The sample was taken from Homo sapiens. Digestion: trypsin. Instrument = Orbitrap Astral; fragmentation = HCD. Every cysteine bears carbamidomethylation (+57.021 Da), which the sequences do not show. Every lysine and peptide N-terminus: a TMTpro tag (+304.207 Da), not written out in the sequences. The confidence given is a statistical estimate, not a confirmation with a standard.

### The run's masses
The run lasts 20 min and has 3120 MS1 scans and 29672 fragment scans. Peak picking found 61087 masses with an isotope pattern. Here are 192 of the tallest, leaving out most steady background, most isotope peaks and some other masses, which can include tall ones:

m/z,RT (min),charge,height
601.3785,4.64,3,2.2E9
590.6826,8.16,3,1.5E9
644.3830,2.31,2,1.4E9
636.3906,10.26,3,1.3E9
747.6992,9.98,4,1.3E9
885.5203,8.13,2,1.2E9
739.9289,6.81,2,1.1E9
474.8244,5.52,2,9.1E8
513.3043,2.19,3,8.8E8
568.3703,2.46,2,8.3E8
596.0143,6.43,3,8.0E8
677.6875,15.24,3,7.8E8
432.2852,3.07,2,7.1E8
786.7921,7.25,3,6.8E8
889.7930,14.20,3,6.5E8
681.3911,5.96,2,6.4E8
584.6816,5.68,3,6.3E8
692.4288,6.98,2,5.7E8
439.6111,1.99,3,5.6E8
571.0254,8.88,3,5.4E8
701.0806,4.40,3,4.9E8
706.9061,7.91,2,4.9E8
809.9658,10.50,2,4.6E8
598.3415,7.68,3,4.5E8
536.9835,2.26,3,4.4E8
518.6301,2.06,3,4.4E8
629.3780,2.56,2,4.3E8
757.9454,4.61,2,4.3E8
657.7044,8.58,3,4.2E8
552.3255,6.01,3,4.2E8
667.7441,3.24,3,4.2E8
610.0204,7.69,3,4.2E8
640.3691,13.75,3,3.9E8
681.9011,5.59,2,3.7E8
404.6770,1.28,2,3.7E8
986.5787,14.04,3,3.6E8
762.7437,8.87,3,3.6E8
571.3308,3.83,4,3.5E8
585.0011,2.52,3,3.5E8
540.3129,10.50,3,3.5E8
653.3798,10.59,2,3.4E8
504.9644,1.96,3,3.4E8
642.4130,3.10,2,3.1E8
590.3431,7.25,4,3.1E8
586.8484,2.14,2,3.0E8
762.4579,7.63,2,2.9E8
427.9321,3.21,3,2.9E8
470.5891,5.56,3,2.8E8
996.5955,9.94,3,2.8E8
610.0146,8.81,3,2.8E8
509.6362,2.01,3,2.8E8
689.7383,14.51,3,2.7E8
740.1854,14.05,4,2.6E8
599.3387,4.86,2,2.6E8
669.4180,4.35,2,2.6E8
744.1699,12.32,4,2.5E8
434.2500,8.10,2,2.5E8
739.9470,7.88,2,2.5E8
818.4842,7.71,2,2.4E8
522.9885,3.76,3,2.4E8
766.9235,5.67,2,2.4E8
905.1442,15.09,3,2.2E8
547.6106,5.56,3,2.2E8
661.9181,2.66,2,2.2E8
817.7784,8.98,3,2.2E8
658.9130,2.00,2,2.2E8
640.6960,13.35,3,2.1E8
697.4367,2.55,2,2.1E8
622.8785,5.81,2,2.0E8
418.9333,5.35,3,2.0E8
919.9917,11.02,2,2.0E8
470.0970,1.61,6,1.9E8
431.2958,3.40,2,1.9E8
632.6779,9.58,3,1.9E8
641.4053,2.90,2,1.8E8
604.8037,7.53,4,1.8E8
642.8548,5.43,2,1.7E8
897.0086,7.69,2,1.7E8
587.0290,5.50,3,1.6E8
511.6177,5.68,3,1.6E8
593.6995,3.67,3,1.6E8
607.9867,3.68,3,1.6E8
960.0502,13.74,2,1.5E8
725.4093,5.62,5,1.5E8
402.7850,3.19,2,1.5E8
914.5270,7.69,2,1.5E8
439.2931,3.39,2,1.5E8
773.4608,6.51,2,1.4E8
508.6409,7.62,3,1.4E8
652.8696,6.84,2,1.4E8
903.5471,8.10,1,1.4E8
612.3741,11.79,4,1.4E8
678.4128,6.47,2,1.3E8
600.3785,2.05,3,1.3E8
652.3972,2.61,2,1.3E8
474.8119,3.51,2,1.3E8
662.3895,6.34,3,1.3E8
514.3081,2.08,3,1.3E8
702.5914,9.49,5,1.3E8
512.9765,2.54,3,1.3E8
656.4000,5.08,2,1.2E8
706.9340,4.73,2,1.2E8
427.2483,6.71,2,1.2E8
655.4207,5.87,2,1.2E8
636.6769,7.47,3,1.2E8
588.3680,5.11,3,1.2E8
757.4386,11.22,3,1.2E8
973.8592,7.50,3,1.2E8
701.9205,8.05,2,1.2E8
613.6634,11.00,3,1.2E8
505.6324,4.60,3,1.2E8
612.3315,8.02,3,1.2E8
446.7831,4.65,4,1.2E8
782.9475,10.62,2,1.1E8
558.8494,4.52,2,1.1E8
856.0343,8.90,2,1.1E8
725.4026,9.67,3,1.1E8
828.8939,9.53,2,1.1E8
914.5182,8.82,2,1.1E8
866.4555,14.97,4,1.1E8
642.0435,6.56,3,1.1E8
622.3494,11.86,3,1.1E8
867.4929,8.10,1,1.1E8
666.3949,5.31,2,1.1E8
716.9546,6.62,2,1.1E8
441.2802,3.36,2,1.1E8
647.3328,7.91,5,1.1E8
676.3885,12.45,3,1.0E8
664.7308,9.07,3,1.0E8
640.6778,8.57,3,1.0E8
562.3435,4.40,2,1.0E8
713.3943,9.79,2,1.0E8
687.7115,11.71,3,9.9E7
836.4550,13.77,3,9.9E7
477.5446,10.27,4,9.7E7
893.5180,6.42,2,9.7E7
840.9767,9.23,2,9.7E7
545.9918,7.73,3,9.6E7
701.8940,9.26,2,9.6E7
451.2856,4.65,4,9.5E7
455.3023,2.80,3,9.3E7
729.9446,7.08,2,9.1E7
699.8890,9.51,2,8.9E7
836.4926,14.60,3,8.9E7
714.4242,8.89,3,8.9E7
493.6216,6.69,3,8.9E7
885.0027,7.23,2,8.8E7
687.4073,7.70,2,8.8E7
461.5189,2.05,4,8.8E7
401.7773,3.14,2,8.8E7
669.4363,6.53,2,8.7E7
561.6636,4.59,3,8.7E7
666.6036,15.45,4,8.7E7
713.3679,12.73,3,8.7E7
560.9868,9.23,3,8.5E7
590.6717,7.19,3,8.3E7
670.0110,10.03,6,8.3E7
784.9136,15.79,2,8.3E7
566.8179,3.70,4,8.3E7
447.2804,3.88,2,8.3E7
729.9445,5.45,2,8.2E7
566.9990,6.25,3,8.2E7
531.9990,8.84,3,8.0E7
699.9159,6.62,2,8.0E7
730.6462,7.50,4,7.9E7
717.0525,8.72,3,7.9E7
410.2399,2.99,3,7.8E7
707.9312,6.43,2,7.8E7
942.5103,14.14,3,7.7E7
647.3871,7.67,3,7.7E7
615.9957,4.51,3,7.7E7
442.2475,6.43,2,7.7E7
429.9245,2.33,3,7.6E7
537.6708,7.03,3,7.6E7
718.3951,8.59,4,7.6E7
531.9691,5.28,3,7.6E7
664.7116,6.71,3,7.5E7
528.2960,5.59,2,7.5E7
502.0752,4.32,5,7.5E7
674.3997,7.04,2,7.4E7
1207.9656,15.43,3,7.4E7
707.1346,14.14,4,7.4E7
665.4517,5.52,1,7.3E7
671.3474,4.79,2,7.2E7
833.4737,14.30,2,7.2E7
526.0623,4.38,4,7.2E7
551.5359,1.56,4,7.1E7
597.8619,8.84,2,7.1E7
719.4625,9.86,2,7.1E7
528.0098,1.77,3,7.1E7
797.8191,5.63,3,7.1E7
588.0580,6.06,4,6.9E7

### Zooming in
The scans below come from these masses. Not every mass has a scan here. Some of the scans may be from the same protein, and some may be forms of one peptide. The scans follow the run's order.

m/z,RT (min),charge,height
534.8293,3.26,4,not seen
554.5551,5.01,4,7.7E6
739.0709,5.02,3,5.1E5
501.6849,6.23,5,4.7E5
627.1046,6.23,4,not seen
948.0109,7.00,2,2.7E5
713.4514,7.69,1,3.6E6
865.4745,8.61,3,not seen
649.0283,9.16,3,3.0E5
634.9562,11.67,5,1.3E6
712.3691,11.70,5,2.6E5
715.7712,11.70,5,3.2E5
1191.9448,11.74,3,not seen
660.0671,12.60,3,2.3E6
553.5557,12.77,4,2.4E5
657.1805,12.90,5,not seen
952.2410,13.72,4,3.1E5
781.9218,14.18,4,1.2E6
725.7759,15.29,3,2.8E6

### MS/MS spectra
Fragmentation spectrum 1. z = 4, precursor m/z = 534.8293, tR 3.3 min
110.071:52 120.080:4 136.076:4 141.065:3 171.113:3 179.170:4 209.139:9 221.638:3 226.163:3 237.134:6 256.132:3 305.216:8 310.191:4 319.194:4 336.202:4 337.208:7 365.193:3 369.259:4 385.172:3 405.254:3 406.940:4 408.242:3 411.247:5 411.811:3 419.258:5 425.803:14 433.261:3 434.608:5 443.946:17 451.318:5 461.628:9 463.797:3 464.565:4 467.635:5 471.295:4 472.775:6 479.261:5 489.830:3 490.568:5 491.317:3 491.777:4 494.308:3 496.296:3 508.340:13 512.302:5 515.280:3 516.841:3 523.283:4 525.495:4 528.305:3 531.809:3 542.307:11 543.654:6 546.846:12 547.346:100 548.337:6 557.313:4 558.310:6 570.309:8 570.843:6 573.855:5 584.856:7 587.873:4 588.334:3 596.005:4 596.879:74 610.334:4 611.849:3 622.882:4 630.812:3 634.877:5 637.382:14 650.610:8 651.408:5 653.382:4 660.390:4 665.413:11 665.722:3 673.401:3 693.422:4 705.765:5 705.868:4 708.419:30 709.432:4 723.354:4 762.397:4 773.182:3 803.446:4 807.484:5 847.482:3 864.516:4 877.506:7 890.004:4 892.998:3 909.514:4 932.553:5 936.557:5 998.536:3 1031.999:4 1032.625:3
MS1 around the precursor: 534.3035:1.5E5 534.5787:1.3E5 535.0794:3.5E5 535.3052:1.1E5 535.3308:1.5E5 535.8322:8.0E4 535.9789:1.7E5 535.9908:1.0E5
Ions assigned:
ion	m/z
y(1)	451.318
y(1)^2+	226.163
y(2)	508.340
y(3)	637.382
y(3)^2+	319.194
y(4)	708.419
y(5)	807.484
y(6)^2+	472.775
b(1)^2+	369.259
b(2)^2+	425.803
b(3)^2+	489.830
b(4)^2+	547.346
b(5)^2+	596.879
b(6)^2+	665.413
b(6)^3+	443.946
b(9)^3+	543.654
y(2)-NH3	491.317
y(3)-H2O^2+	310.191
b(5)-H2O^2+	587.873
internal VA	171.113
internal VH-CO	209.139
internal VH	237.134
internal VHV	336.202
imm(H)	110.071
whole tag	305.216
Best hit: KLQDVHVAEGK
Match probability: 99%
Alternatives: none in contention
From: Myosin light chain kinase, smooth muscle (MYLK, Q15746)

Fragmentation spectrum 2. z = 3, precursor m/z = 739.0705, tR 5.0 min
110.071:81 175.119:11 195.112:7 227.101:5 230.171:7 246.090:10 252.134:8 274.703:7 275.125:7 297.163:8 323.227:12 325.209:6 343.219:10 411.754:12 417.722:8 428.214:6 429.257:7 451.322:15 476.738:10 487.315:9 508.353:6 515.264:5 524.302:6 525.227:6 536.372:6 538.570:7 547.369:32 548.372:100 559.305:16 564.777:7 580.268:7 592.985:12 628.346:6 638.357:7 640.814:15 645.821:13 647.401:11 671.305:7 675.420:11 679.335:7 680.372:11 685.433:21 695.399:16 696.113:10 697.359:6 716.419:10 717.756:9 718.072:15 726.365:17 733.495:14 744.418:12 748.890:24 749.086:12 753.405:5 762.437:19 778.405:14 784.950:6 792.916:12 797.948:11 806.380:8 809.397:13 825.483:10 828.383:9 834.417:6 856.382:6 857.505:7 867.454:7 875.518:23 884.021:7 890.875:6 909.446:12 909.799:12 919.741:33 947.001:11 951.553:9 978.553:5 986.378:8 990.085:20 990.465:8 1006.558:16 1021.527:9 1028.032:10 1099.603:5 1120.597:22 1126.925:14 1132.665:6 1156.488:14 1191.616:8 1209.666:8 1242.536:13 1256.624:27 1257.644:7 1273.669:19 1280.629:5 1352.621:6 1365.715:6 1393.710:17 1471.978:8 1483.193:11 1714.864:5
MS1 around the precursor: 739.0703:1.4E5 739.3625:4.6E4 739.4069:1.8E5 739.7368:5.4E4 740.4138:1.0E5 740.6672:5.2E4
Ions assigned:
ion	m/z
y(1)	451.322
y(2)	548.372
y(3)	685.433
y(3)^2+	343.219
y(4)^2+	411.754
y(7)	1209.666
b(4)	762.437
b(5)	875.518
b(6)	1006.558
b(7)	1120.597
b(8)	1280.629
b(9)	1393.710
b(11)^2+	834.417
b(4)-H2O	744.418
b(5)-H2O	857.505
a(3)	647.401
a(9)	1365.715
internal NCLH	525.227
imm(H)	110.071
Best hit: QEISIMNCLHHPK
Match probability: 99%
Alternatives: none in contention
From: Myosin light chain kinase, smooth muscle (MYLK, Q15746)

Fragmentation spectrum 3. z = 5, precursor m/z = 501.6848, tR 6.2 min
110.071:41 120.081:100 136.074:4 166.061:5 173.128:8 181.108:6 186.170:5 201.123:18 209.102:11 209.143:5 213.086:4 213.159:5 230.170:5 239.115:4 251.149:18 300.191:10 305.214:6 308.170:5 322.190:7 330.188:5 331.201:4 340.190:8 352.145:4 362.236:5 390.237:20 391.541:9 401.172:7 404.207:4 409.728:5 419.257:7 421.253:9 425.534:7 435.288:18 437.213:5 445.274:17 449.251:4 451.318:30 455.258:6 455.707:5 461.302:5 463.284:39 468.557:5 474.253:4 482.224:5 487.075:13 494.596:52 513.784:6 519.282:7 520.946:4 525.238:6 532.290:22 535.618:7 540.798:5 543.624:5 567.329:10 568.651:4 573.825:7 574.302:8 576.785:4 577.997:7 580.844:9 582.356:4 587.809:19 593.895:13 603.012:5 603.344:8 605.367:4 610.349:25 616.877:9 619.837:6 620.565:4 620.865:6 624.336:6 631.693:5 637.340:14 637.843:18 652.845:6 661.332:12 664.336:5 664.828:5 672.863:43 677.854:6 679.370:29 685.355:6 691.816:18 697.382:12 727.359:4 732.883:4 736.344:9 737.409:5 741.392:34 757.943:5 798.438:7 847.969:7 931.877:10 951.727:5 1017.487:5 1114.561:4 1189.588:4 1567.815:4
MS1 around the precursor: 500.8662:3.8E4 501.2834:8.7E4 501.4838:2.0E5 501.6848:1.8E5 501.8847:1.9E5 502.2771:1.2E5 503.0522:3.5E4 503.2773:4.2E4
Ions assigned:
ion	m/z
y(1)	451.318
y(4)^2+	390.237
y(6)^2+	519.282
y(7)^2+	587.809
y(8)^2+	637.340
y(9)^2+	672.863
y(10)^2+	741.392
y(10)^3+	494.596
y(11)^3+	532.290
y(13)^3+	603.012
b(1)	362.236
b(2)	463.284
b(3)	610.349
b(4)	697.382
b(12)^2+	798.438
y(10)-NH3^2+	732.883
b(2)-H2O	445.274
b(4)-H2O	679.370
a(2)	435.288
a(3)	582.356
internal SL-CO	173.128
internal HA-CO	181.108
internal SL	201.123
internal HA	209.102
internal LV	213.159
internal IH	251.149
internal SLV	300.191
internal HAV	308.170
internal VIHA	421.253
internal AVHE	437.213
imm(H)	110.071
imm(F)	120.081
whole tag	305.214
y(13)^3+ isotope	603.344
y(8)^2+ isotope	637.843
Best hit: GTFSLVIHAVHEEDRGK at M+1
Match probability: 99%
Alternatives: none in contention
From: Myosin light chain kinase, smooth muscle (MYLK, Q15746)

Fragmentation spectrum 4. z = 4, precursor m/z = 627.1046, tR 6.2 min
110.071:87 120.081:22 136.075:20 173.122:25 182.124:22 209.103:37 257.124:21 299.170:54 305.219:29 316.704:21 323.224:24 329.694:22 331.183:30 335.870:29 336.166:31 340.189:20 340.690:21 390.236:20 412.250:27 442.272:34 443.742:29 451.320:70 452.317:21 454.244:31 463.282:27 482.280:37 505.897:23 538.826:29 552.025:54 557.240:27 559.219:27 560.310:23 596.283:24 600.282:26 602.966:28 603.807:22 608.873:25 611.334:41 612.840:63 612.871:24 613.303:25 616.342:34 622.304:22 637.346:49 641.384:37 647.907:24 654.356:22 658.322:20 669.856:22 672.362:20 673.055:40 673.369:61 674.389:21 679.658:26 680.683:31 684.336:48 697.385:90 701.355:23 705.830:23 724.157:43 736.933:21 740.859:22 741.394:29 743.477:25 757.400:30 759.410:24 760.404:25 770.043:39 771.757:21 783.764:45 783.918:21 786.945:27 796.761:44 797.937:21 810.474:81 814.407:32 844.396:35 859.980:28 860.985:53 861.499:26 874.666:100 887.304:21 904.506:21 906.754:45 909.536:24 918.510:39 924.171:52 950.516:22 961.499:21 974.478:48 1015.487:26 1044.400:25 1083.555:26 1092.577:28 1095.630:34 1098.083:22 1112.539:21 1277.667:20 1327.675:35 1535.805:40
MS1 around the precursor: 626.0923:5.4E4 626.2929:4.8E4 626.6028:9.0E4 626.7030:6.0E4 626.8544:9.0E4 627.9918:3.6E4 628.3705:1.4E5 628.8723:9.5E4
Ions assigned:
ion	m/z
y(1)	451.320
y(4)^2+	390.236
y(8)^2+	637.346
y(10)^2+	741.394
y(11)^2+	797.937
b(2)	463.282
b(4)	697.385
b(5)	810.474
b(6)	909.536
y(9)-NH3	1327.675
imm(H)	110.071
imm(F)	120.081
Best hit: GTFSLVIHAVHEEDRGK at M+2
Match probability: 99%
Alternatives: none in contention
From: Myosin light chain kinase, smooth muscle (MYLK, Q15746)

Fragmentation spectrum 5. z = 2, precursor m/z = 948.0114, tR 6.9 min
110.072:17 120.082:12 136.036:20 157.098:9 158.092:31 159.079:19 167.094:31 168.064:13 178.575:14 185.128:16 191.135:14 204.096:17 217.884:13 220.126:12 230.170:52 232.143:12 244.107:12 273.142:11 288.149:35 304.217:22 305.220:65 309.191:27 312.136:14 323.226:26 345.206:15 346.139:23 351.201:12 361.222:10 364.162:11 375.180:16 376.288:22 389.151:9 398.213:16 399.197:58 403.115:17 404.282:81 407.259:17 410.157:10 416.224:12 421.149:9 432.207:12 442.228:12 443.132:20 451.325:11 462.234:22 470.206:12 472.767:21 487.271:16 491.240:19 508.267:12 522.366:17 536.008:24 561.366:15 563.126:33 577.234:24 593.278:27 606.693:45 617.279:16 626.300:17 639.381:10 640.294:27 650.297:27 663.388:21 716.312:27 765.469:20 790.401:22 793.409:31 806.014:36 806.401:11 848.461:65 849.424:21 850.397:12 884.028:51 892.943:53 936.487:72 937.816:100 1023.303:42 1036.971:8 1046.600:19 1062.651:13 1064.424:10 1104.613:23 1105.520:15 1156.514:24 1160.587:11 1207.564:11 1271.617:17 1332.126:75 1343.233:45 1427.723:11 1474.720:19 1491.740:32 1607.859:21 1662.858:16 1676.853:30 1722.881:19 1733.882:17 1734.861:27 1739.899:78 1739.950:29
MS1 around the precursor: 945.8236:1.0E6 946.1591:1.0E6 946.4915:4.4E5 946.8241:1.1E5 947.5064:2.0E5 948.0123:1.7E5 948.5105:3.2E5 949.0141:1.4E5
Ions assigned:
ion	m/z
y(2)	232.143
y(4)	416.224
y(5)	487.271
y(8)	849.424
y(14)	1491.740
b(1)	404.282
b(5)	848.461
b(7)	1046.600
y(1)-NH3	158.092
y(4)-H2O	398.213
y(4)-NH3	399.197
y(14)-NH3	1474.720
a(1)	376.288
a(3)	561.366
imm(F)	120.082
Best hit: VGQCVVVFSQAPSGR
Match probability: 90%
Alternatives: none in contention
From: F-box only protein 42 (FBXO42, Q6P3S6)

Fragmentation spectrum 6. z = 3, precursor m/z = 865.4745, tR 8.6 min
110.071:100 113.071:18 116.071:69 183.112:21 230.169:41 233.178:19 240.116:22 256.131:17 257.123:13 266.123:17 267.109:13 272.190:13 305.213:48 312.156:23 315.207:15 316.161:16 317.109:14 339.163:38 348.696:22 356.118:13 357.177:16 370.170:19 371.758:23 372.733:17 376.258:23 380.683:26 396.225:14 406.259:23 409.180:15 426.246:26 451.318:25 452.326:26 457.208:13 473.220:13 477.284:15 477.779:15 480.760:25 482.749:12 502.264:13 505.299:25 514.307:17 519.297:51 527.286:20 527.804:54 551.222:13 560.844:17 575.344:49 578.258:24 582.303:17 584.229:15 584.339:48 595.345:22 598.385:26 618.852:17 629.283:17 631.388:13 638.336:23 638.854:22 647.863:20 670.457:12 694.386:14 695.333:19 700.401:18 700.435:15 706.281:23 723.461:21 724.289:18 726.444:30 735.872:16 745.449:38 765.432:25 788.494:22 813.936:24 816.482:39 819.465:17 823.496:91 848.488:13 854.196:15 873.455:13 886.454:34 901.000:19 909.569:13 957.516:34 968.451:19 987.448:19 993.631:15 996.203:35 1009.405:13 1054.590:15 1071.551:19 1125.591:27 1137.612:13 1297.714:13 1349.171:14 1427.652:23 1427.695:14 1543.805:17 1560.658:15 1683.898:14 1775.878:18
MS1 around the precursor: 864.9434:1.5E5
Ions assigned:
ion	m/z
y(1)	451.318
y(2)	598.385
y(4)	726.444
y(5)	823.496
b(3)	575.344
b(5)	745.449
b(6)	816.482
b(8)	1054.590
b(8)^2+	527.804
b(9)^2+	584.339
b(10)-H2O^2+	618.852
a(6)	788.494
internal GAH	266.123
imm(H)	110.071
whole tag	305.213
Best hit: AAQIGAHTLSGACLDPGAFK at M+1
Match probability: 99%
Alternatives: none in contention
From: Electron transfer flavoprotein-ubiquinone oxidoreductase, mitochondrial (ETFDH, Q16134)

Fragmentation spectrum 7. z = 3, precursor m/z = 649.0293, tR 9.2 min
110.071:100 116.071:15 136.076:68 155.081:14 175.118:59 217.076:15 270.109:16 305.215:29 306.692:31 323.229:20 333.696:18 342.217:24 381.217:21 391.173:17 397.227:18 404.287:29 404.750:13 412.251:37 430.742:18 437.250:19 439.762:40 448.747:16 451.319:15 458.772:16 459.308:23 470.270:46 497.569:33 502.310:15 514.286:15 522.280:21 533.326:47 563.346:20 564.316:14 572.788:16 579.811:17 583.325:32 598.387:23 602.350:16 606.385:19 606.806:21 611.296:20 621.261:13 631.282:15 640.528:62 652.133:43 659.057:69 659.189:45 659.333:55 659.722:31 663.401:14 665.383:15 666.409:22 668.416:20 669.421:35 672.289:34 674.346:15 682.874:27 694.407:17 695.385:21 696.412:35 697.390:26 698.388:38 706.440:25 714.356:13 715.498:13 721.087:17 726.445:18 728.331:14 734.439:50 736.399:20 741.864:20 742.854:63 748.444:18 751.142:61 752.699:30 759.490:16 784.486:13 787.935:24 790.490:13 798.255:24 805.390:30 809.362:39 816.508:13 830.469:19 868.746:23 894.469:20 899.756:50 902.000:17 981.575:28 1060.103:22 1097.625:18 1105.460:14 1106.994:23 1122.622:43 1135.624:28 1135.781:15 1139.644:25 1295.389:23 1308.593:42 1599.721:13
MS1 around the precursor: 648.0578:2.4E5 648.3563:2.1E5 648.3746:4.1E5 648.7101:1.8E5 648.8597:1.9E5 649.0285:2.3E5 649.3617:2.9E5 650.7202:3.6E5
Ions assigned:
ion	m/z
y(1)	451.319
y(2)	598.387
y(3)	669.421
y(4)	726.445
y(5)^2+	412.251
b(3)	606.385
b(4)	663.401
b(5)	734.439
b(6)	894.469
a(5)	706.440
whole tag	305.215
Best hit: TLSGACLDPGAFK
Match probability: 90%
Alternatives: none in contention
From: Electron transfer flavoprotein-ubiquinone oxidoreductase, mitochondrial (ETFDH, Q16134)

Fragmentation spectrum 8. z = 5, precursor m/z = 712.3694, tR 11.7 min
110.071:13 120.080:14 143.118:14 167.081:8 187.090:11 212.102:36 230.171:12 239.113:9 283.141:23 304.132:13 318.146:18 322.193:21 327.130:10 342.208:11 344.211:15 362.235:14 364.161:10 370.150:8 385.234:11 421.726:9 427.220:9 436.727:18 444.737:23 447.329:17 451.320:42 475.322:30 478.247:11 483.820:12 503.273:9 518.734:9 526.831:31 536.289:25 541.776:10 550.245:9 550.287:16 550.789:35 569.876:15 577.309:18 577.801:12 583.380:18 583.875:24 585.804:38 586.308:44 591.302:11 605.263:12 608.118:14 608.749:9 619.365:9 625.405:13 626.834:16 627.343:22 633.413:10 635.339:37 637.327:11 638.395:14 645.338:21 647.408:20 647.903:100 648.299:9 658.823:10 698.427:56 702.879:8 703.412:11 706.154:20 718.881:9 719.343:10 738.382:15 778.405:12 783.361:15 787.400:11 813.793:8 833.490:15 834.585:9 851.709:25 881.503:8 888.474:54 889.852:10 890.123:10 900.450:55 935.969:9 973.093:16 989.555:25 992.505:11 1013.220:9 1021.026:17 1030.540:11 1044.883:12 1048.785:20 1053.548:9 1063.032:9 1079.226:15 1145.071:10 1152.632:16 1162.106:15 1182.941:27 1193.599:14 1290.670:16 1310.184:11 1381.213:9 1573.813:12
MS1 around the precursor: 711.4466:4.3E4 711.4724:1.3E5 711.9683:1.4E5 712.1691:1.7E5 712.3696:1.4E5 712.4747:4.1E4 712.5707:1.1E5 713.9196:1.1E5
Ions assigned:
ion	m/z
y(2)	322.193
y(5)	635.339
y(8)	989.555
y(9)	1152.632
y(10)^2+	645.338
y(11)^2+	718.881
y(12)	1573.813
y(12)^2+	787.400
y(14)^2+	900.450
y(15)^2+	935.969
y(16)^2+	992.505
y(17)^2+	1021.026
b(1)	362.235
b(2)	475.322
y(4)-H2O	503.273
b(6)-H2O	888.474
a(2)	447.329
internal PNA	283.141
internal DPN	327.130
internal PEH	364.161
imm(H)	110.071
imm(F)	120.080
Best hit: GIQTSDPNAVVMGLAPEHFHYQILNQAFR
Match probability: 90%
Alternatives: none in contention
From: Haloacid dehalogenase-like hydrolase domain-containing protein 2 (HDHD2, Q9H0R4)

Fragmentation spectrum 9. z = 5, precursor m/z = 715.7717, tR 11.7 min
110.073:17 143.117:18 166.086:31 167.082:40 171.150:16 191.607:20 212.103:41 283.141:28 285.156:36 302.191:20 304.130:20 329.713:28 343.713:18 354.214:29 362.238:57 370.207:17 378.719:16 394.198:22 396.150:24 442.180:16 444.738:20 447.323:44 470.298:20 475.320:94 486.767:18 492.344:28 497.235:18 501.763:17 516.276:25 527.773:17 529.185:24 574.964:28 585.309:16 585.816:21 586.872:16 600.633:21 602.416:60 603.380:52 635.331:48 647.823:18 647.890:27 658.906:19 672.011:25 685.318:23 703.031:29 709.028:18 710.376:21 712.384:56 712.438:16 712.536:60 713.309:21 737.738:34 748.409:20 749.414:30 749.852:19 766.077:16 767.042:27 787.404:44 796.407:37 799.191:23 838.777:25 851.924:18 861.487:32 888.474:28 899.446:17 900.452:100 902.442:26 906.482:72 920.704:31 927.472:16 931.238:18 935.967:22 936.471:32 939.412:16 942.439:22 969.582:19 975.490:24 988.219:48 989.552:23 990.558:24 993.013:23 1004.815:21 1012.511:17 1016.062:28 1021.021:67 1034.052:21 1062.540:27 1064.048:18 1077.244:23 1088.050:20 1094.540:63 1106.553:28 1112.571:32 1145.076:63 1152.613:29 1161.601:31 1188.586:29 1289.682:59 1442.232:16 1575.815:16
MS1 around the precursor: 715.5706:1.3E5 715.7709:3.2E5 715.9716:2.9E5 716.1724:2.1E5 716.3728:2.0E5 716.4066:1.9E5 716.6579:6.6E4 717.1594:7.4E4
Ions assigned:
ion	m/z
y(5)	635.331
y(6)	748.409
y(7)	861.487
y(8)	989.552
y(9)	1152.613
y(10)	1289.682
y(12)^2+	787.404
y(13)^2+	851.924
y(14)^2+	900.452
y(14)^3+	600.633
y(15)^2+	935.967
y(17)^2+	1021.021
y(18)^2+	1094.540
b(1)	362.238
b(2)	475.320
b(3)	603.380
b(6)	906.482
y(8)-NH3^2+	486.767
y(17)-NH3^2+	1012.511
y(18)-CH4SO^2+	1062.540
b(6)-H2O	888.474
a(2)	447.323
internal PNA	283.141
internal NAV	285.156
internal VM[+15.9949]G	304.130
imm(H)	110.073
y(6) isotope	749.414
y(15)^2+ isotope	936.471
y(8) isotope	990.558
Best hit: GIQTSDPNAVVM[+15.9949]GLAPEHFHYQILNQAFR at M+1
Match probability: 95%
Alternatives: none in contention
From: Haloacid dehalogenase-like hydrolase domain-containing protein 2 (HDHD2, Q9H0R4)

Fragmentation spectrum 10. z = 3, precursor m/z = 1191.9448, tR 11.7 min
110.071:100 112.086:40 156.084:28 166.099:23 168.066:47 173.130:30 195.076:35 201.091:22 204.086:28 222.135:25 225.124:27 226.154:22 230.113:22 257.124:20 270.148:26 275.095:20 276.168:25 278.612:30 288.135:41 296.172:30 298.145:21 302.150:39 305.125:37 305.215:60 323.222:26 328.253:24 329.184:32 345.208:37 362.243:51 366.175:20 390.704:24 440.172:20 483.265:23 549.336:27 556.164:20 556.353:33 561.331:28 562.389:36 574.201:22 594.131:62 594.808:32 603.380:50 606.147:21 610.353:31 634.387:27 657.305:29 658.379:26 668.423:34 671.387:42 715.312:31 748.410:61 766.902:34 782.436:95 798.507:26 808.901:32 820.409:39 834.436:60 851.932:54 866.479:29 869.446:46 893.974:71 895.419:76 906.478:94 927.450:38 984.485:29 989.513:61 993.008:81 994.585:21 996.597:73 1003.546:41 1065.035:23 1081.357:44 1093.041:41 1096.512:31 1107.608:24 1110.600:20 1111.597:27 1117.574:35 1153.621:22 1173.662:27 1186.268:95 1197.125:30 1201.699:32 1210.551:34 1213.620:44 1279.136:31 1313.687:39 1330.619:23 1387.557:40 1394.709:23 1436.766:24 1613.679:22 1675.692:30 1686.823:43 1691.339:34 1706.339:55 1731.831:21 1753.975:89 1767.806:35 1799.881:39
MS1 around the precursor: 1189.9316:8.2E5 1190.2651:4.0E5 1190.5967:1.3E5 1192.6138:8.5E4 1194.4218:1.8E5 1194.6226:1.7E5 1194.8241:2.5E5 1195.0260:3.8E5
Ions assigned:
ion	m/z
y(6)	748.410
y(11)	1436.766
y(13)^2+	851.932
y(14)	1799.881
b(1)	362.243
b(3)	603.380
b(6)	906.478
b(7)	1003.546
b(8)	1117.574
y(15)-NH3^2+	927.450
b(28)-H2O^2+	1691.339
p-NH3^3+	1186.268
imm(H)	110.071
imm(R-NH3)	112.086
whole tag	305.215
Best hit: GIQTSDPNAVVM[+15.9949]GLAPEHFHYQILNQAFR
Match probability: 90%
Alternatives: none in contention
From: Haloacid dehalogenase-like hydrolase domain-containing protein 2 (HDHD2, Q9H0R4)

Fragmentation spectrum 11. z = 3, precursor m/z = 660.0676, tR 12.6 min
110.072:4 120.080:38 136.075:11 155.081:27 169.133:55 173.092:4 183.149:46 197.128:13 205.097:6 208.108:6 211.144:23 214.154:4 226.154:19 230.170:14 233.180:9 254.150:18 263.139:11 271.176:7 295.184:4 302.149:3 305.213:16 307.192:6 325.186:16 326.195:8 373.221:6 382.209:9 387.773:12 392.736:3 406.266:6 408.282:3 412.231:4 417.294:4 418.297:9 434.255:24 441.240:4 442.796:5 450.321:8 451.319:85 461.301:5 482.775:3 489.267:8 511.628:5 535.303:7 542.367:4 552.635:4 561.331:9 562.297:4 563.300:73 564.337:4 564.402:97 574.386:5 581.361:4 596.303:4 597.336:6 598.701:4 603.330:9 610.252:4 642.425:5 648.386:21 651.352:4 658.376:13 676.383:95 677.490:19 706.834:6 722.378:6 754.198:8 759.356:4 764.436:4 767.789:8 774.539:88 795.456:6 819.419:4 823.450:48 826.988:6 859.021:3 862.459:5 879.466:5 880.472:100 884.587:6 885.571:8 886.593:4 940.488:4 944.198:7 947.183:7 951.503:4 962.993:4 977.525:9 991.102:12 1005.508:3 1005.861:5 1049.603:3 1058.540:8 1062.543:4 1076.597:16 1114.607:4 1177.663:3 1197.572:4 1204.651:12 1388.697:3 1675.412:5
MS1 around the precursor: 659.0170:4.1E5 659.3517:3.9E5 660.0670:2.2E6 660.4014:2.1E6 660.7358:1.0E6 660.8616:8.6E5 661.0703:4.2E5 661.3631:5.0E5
Ions assigned:
ion	m/z
y(1)	451.319
y(2)	564.402
y(3)	677.490
y(4)	774.539
y(4)^2+	387.773
b(1)	434.255
b(2)	563.300
b(3)	676.383
b(4)	823.450
b(5)	880.472
b(6)	977.525
b(7)	1076.597
b(8)	1204.651
y(5)-NH3	885.571
b(3)-H2O	658.376
b(5)-H2O	862.459
a(1)	406.266
a(2)	535.303
a(3)	648.386
a(4)	795.456
internal GP	155.081
internal PV-CO	169.133
internal PI-CO	183.149
internal PV	197.128
internal FG	205.097
internal PI	211.144
internal GPV	254.150
internal FGP	302.149
internal PVQ	325.186
internal GPVQ	382.209
imm(F)	120.080
whole tag	305.213
Best hit: EEIFGPVQPILK
Match probability: 99%
Alternatives: none in contention
From: Retinaldehyde dehydrogenase 3 (ALDH1A3, P47895)

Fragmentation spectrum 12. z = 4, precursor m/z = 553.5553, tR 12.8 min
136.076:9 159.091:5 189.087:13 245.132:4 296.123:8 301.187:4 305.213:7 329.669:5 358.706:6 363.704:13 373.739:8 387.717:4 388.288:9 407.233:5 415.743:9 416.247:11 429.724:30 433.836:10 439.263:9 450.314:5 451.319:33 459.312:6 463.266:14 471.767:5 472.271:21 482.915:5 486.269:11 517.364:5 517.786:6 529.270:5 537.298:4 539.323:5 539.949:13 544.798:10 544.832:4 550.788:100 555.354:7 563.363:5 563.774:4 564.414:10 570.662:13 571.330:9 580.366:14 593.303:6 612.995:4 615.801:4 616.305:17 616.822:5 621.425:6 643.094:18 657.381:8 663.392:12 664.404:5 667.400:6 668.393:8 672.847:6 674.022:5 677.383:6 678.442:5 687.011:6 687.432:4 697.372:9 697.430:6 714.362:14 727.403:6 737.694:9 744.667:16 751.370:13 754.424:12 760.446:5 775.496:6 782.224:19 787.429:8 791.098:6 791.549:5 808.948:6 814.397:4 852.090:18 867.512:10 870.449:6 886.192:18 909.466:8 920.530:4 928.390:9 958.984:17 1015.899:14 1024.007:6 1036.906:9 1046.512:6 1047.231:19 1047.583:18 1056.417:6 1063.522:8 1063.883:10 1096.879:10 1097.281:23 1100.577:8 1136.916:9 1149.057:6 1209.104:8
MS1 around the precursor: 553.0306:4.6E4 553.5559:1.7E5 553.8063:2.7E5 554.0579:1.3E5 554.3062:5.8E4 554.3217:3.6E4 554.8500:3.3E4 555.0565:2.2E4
Ions assigned:
ion	m/z
y(1)	451.319
y(2)	580.366
y(3)	667.400
y(4)	754.424
y(5)	867.512
y(9)^2+	677.383
b(2)	555.354
b(4)	727.403
b(5)^2+	429.724
b(6)^2+	486.269
b(7)	1100.577
b(7)^2+	550.788
b(8)^2+	616.305
b(9)^2+	672.847
whole tag	305.213
Best hit: LHGDMLEMILSSEK
Match probability: 99%
Alternatives: none in contention
From: Serine/threonine-protein kinase D1 (PRKD1, Q15139) (or a close relative)

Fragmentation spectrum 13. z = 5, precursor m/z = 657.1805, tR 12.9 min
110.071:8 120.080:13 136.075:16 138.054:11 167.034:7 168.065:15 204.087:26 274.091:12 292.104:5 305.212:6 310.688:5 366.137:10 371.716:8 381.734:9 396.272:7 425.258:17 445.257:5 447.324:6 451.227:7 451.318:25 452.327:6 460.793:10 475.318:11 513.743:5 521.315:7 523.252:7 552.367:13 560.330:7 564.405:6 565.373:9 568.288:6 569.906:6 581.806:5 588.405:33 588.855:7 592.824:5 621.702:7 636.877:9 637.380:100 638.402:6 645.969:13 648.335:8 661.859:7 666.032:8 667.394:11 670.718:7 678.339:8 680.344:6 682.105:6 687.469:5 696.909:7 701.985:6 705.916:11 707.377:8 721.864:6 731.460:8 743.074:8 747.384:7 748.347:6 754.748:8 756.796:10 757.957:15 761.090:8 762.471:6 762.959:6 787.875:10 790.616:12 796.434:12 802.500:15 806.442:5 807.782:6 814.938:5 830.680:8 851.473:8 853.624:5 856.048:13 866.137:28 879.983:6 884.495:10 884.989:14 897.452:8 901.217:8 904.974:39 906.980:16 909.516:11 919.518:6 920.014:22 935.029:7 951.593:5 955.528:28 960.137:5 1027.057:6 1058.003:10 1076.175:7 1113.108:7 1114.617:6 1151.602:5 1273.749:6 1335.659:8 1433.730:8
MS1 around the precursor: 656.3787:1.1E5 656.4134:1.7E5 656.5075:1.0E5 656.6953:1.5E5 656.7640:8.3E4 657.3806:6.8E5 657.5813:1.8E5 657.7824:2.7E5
Ions assigned:
ion	m/z
y(4)^2+	396.272
y(5)^2+	460.793
y(8)^2+	588.855
y(9)^2+	637.380
y(9)^3+	425.258
y(12)^2+	757.957
y(14)^2+	879.983
b(2)	475.318
b(3)	588.405
b(4)	687.469
b(5)	802.500
b(10)	1273.749
b(11)^2+	705.916
b(12)^2+	762.471
b(14)^2+	884.495
b(15)^2+	920.014
b(16)^2+	955.528
b(11)-H2O^2+	696.909
a(2)	447.324
imm(H)	110.071
whole tag	305.212
b(14)^2+ isotope	884.989
Best hit: AVLVDLSGTLHIEDAAVPGAQEALKR
Match probability: 99%
Alternatives: none in contention
From: Haloacid dehalogenase-like hydrolase domain-containing protein 2 (HDHD2, Q9H0R4)

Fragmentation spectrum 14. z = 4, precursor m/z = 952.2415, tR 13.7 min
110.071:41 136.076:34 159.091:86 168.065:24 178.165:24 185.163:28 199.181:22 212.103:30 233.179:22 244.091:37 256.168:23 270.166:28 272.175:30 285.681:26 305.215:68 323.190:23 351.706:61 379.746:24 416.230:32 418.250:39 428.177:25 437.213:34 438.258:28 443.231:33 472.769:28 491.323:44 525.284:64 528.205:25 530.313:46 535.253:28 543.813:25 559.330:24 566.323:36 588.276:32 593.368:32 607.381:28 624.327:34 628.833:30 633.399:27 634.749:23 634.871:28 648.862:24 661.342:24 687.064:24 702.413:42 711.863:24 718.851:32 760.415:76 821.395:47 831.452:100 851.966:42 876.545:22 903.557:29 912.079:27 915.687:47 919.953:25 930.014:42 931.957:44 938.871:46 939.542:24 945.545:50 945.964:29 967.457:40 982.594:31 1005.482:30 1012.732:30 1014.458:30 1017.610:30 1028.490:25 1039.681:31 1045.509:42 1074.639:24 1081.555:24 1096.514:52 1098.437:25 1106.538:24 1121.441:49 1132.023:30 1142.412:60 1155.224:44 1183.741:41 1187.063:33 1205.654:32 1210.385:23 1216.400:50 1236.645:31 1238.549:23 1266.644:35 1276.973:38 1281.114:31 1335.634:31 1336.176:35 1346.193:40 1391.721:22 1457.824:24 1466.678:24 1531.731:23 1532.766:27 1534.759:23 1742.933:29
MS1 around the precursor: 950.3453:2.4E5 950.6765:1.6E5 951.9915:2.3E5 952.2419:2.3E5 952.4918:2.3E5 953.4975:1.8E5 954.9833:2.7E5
Ions assigned:
ion	m/z
y(4)	588.276
y(7)	967.457
y(10)	1266.644
y(12)	1532.766
y(17)^2+	1028.490
b(2)	491.323
b(4)	702.413
b(5)	831.452
y(20)-H2O^2+	1187.063
imm(H)	110.071
imm(Y)	136.076
imm(W)	159.091
whole tag	305.215
Best hit: VSPNELILGWYATGHDITEHSVLIHEYYSR at M+2
Match probability: 90%
Alternatives: none in contention
From: Eukaryotic translation initiation factor 3 subunit F (EIF3F, O00303)

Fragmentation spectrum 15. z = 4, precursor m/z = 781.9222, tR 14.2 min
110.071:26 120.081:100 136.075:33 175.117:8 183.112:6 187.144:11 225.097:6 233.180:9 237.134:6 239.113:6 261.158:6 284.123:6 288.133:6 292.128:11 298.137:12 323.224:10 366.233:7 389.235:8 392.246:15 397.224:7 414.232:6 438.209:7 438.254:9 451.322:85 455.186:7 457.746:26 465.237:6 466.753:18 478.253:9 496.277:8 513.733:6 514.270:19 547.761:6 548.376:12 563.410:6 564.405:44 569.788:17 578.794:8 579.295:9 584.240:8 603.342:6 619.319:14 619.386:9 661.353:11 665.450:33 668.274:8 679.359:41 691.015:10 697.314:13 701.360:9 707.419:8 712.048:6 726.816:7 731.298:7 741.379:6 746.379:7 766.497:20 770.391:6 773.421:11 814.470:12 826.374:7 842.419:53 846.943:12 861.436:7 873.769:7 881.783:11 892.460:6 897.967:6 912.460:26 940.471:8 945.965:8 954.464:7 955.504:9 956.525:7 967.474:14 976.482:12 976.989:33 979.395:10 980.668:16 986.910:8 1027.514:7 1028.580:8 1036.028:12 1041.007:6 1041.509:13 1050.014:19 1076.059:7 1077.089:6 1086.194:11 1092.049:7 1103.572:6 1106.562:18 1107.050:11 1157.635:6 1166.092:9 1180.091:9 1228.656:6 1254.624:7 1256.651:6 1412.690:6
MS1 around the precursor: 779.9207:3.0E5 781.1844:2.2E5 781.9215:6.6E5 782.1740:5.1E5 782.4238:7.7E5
Ions assigned:
ion	m/z
y(1)	451.322
y(2)	564.405
y(3)	665.450
y(4)	766.497
b(1)	392.246
b(4)	679.359
b(5)	842.419
b(6)	955.504
b(13)^2+	861.436
b(15)^2+	976.482
b(16)^2+	1050.014
b(17)^2+	1106.562
b(18)^2+	1180.091
b(4)-H2O	661.353
b(15)-H2O^2+	967.474
b(16)-H2O^2+	1041.007
b(16)-NH3^2+	1041.509
internal SH	225.097
internal HT	239.113
internal FI	261.158
internal LNSV	414.232
internal ESHT	455.186
imm(H)	110.071
imm(F)	120.081
imm(Y)	136.075
Best hit: SEGTYLNSVIESHTEFIFTTIK
Match probability: 99%
Alternatives: none in contention
From: Isoleucine--tRNA ligase, cytoplasmic (IARS1, P41252)

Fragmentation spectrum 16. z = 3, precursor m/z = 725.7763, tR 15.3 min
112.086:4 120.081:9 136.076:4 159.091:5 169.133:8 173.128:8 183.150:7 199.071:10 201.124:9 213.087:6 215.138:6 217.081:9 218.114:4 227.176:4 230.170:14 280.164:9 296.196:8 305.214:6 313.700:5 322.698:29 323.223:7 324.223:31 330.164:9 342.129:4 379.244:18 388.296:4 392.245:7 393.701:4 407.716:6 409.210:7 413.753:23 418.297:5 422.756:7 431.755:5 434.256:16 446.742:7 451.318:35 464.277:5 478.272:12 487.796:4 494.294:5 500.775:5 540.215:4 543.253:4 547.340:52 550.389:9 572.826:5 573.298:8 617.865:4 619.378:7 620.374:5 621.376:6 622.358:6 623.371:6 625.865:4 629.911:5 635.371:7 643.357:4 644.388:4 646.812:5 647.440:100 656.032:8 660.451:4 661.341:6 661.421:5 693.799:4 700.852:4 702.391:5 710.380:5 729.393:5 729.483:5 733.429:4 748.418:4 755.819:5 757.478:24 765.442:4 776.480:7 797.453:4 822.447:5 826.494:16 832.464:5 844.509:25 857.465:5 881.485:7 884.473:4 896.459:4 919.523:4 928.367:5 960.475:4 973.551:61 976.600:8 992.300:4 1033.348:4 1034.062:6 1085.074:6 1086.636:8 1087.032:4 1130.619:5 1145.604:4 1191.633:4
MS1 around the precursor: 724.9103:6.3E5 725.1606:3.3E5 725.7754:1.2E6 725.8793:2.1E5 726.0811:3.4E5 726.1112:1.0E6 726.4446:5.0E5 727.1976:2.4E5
Ions assigned:
ion	m/z
y(1)	451.318
y(2)	550.389
y(3)	647.440
y(3)^2+	324.223
y(4)	776.480
y(6)	976.600
b(1)	434.256
b(2)	547.340
b(3)	644.388
b(4)	757.478
b(5)	844.509
b(6)	973.551
b(7)	1086.636
b(5)-H2O	826.494
a(4)	729.483
internal LS-CO	173.128
internal SE-H2O	199.071
internal LS	201.124
internal SE	217.081
internal IL	227.176
internal LSE	330.164
whole tag	305.214
Best hit: EIPLSEILSLEPVK
Match probability: 99%
Alternatives: none in contention
From: Serine/threonine-protein kinase D1 (PRKD1, Q15139)

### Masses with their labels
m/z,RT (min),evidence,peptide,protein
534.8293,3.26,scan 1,KLQDVHVAEGK,MYLK
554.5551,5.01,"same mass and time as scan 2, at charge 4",QEISIMNCLHHPK,MYLK
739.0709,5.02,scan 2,QEISIMNCLHHPK,MYLK
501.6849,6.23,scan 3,GTFSLVIHAVHEEDRGK at M+1,MYLK
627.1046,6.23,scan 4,GTFSLVIHAVHEEDRGK at M+2,MYLK
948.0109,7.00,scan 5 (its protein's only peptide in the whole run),VGQCVVVFSQAPSGR,FBXO42 (rests on one peptide)
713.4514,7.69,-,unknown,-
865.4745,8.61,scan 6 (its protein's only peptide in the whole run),AAQIGAHTLSGACLDPGAFK at M+1,ETFDH (rests on one peptide)
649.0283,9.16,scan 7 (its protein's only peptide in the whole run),TLSGACLDPGAFK,ETFDH (rests on one peptide)
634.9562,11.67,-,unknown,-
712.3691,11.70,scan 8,GIQTSDPNAVVMGLAPEHFHYQILNQAFR,HDHD2
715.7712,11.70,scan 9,GIQTSDPNAVVM[+15.9949]GLAPEHFHYQILNQAFR at M+1,HDHD2
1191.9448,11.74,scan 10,GIQTSDPNAVVM[+15.9949]GLAPEHFHYQILNQAFR,HDHD2
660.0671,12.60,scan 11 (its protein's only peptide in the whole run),EEIFGPVQPILK,ALDH1A3 (rests on one peptide)
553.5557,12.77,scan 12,LHGDMLEMILSSEK,PRKD1 (or a close relative)
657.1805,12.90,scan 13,AVLVDLSGTLHIEDAAVPGAQEALKR,HDHD2
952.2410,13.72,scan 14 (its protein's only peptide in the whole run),VSPNELILGWYATGHDITEHSVLIHEYYSR at M+2,EIF3F (rests on one peptide)
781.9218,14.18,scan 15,SEGTYLNSVIESHTEFIFTTIK,IARS1
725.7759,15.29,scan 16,EIPLSEILSLEPVK,PRKD1

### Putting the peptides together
- Scans 1, 2, 3 and 4: 3 peptides of Myosin light chain kinase, smooth muscle (MYLK, Q15746). These scans cover residues 87-103, 1103-1113 and 1508-1520 of its 1914 residues.
- Scans 6 and 7: 2 peptides of Electron transfer flavoprotein-ubiquinone oxidoreductase, mitochondrial (ETFDH, Q16134). These scans cover residues 106-125 of its 617 residues.
- Scans 8, 9, 10 and 13: 2 peptides of Haloacid dehalogenase-like hydrolase domain-containing protein 2 (HDHD2, Q9H0R4). These scans cover residues 9-34 and 104-132 of its 259 residues.
- Scans 12 and 16: 2 peptides of Serine/threonine-protein kinase D1 (PRKD1, Q15139). These scans cover residues 465-478 and 662-675 of its 912 residues. 1 of the peptides could also come from a close relative.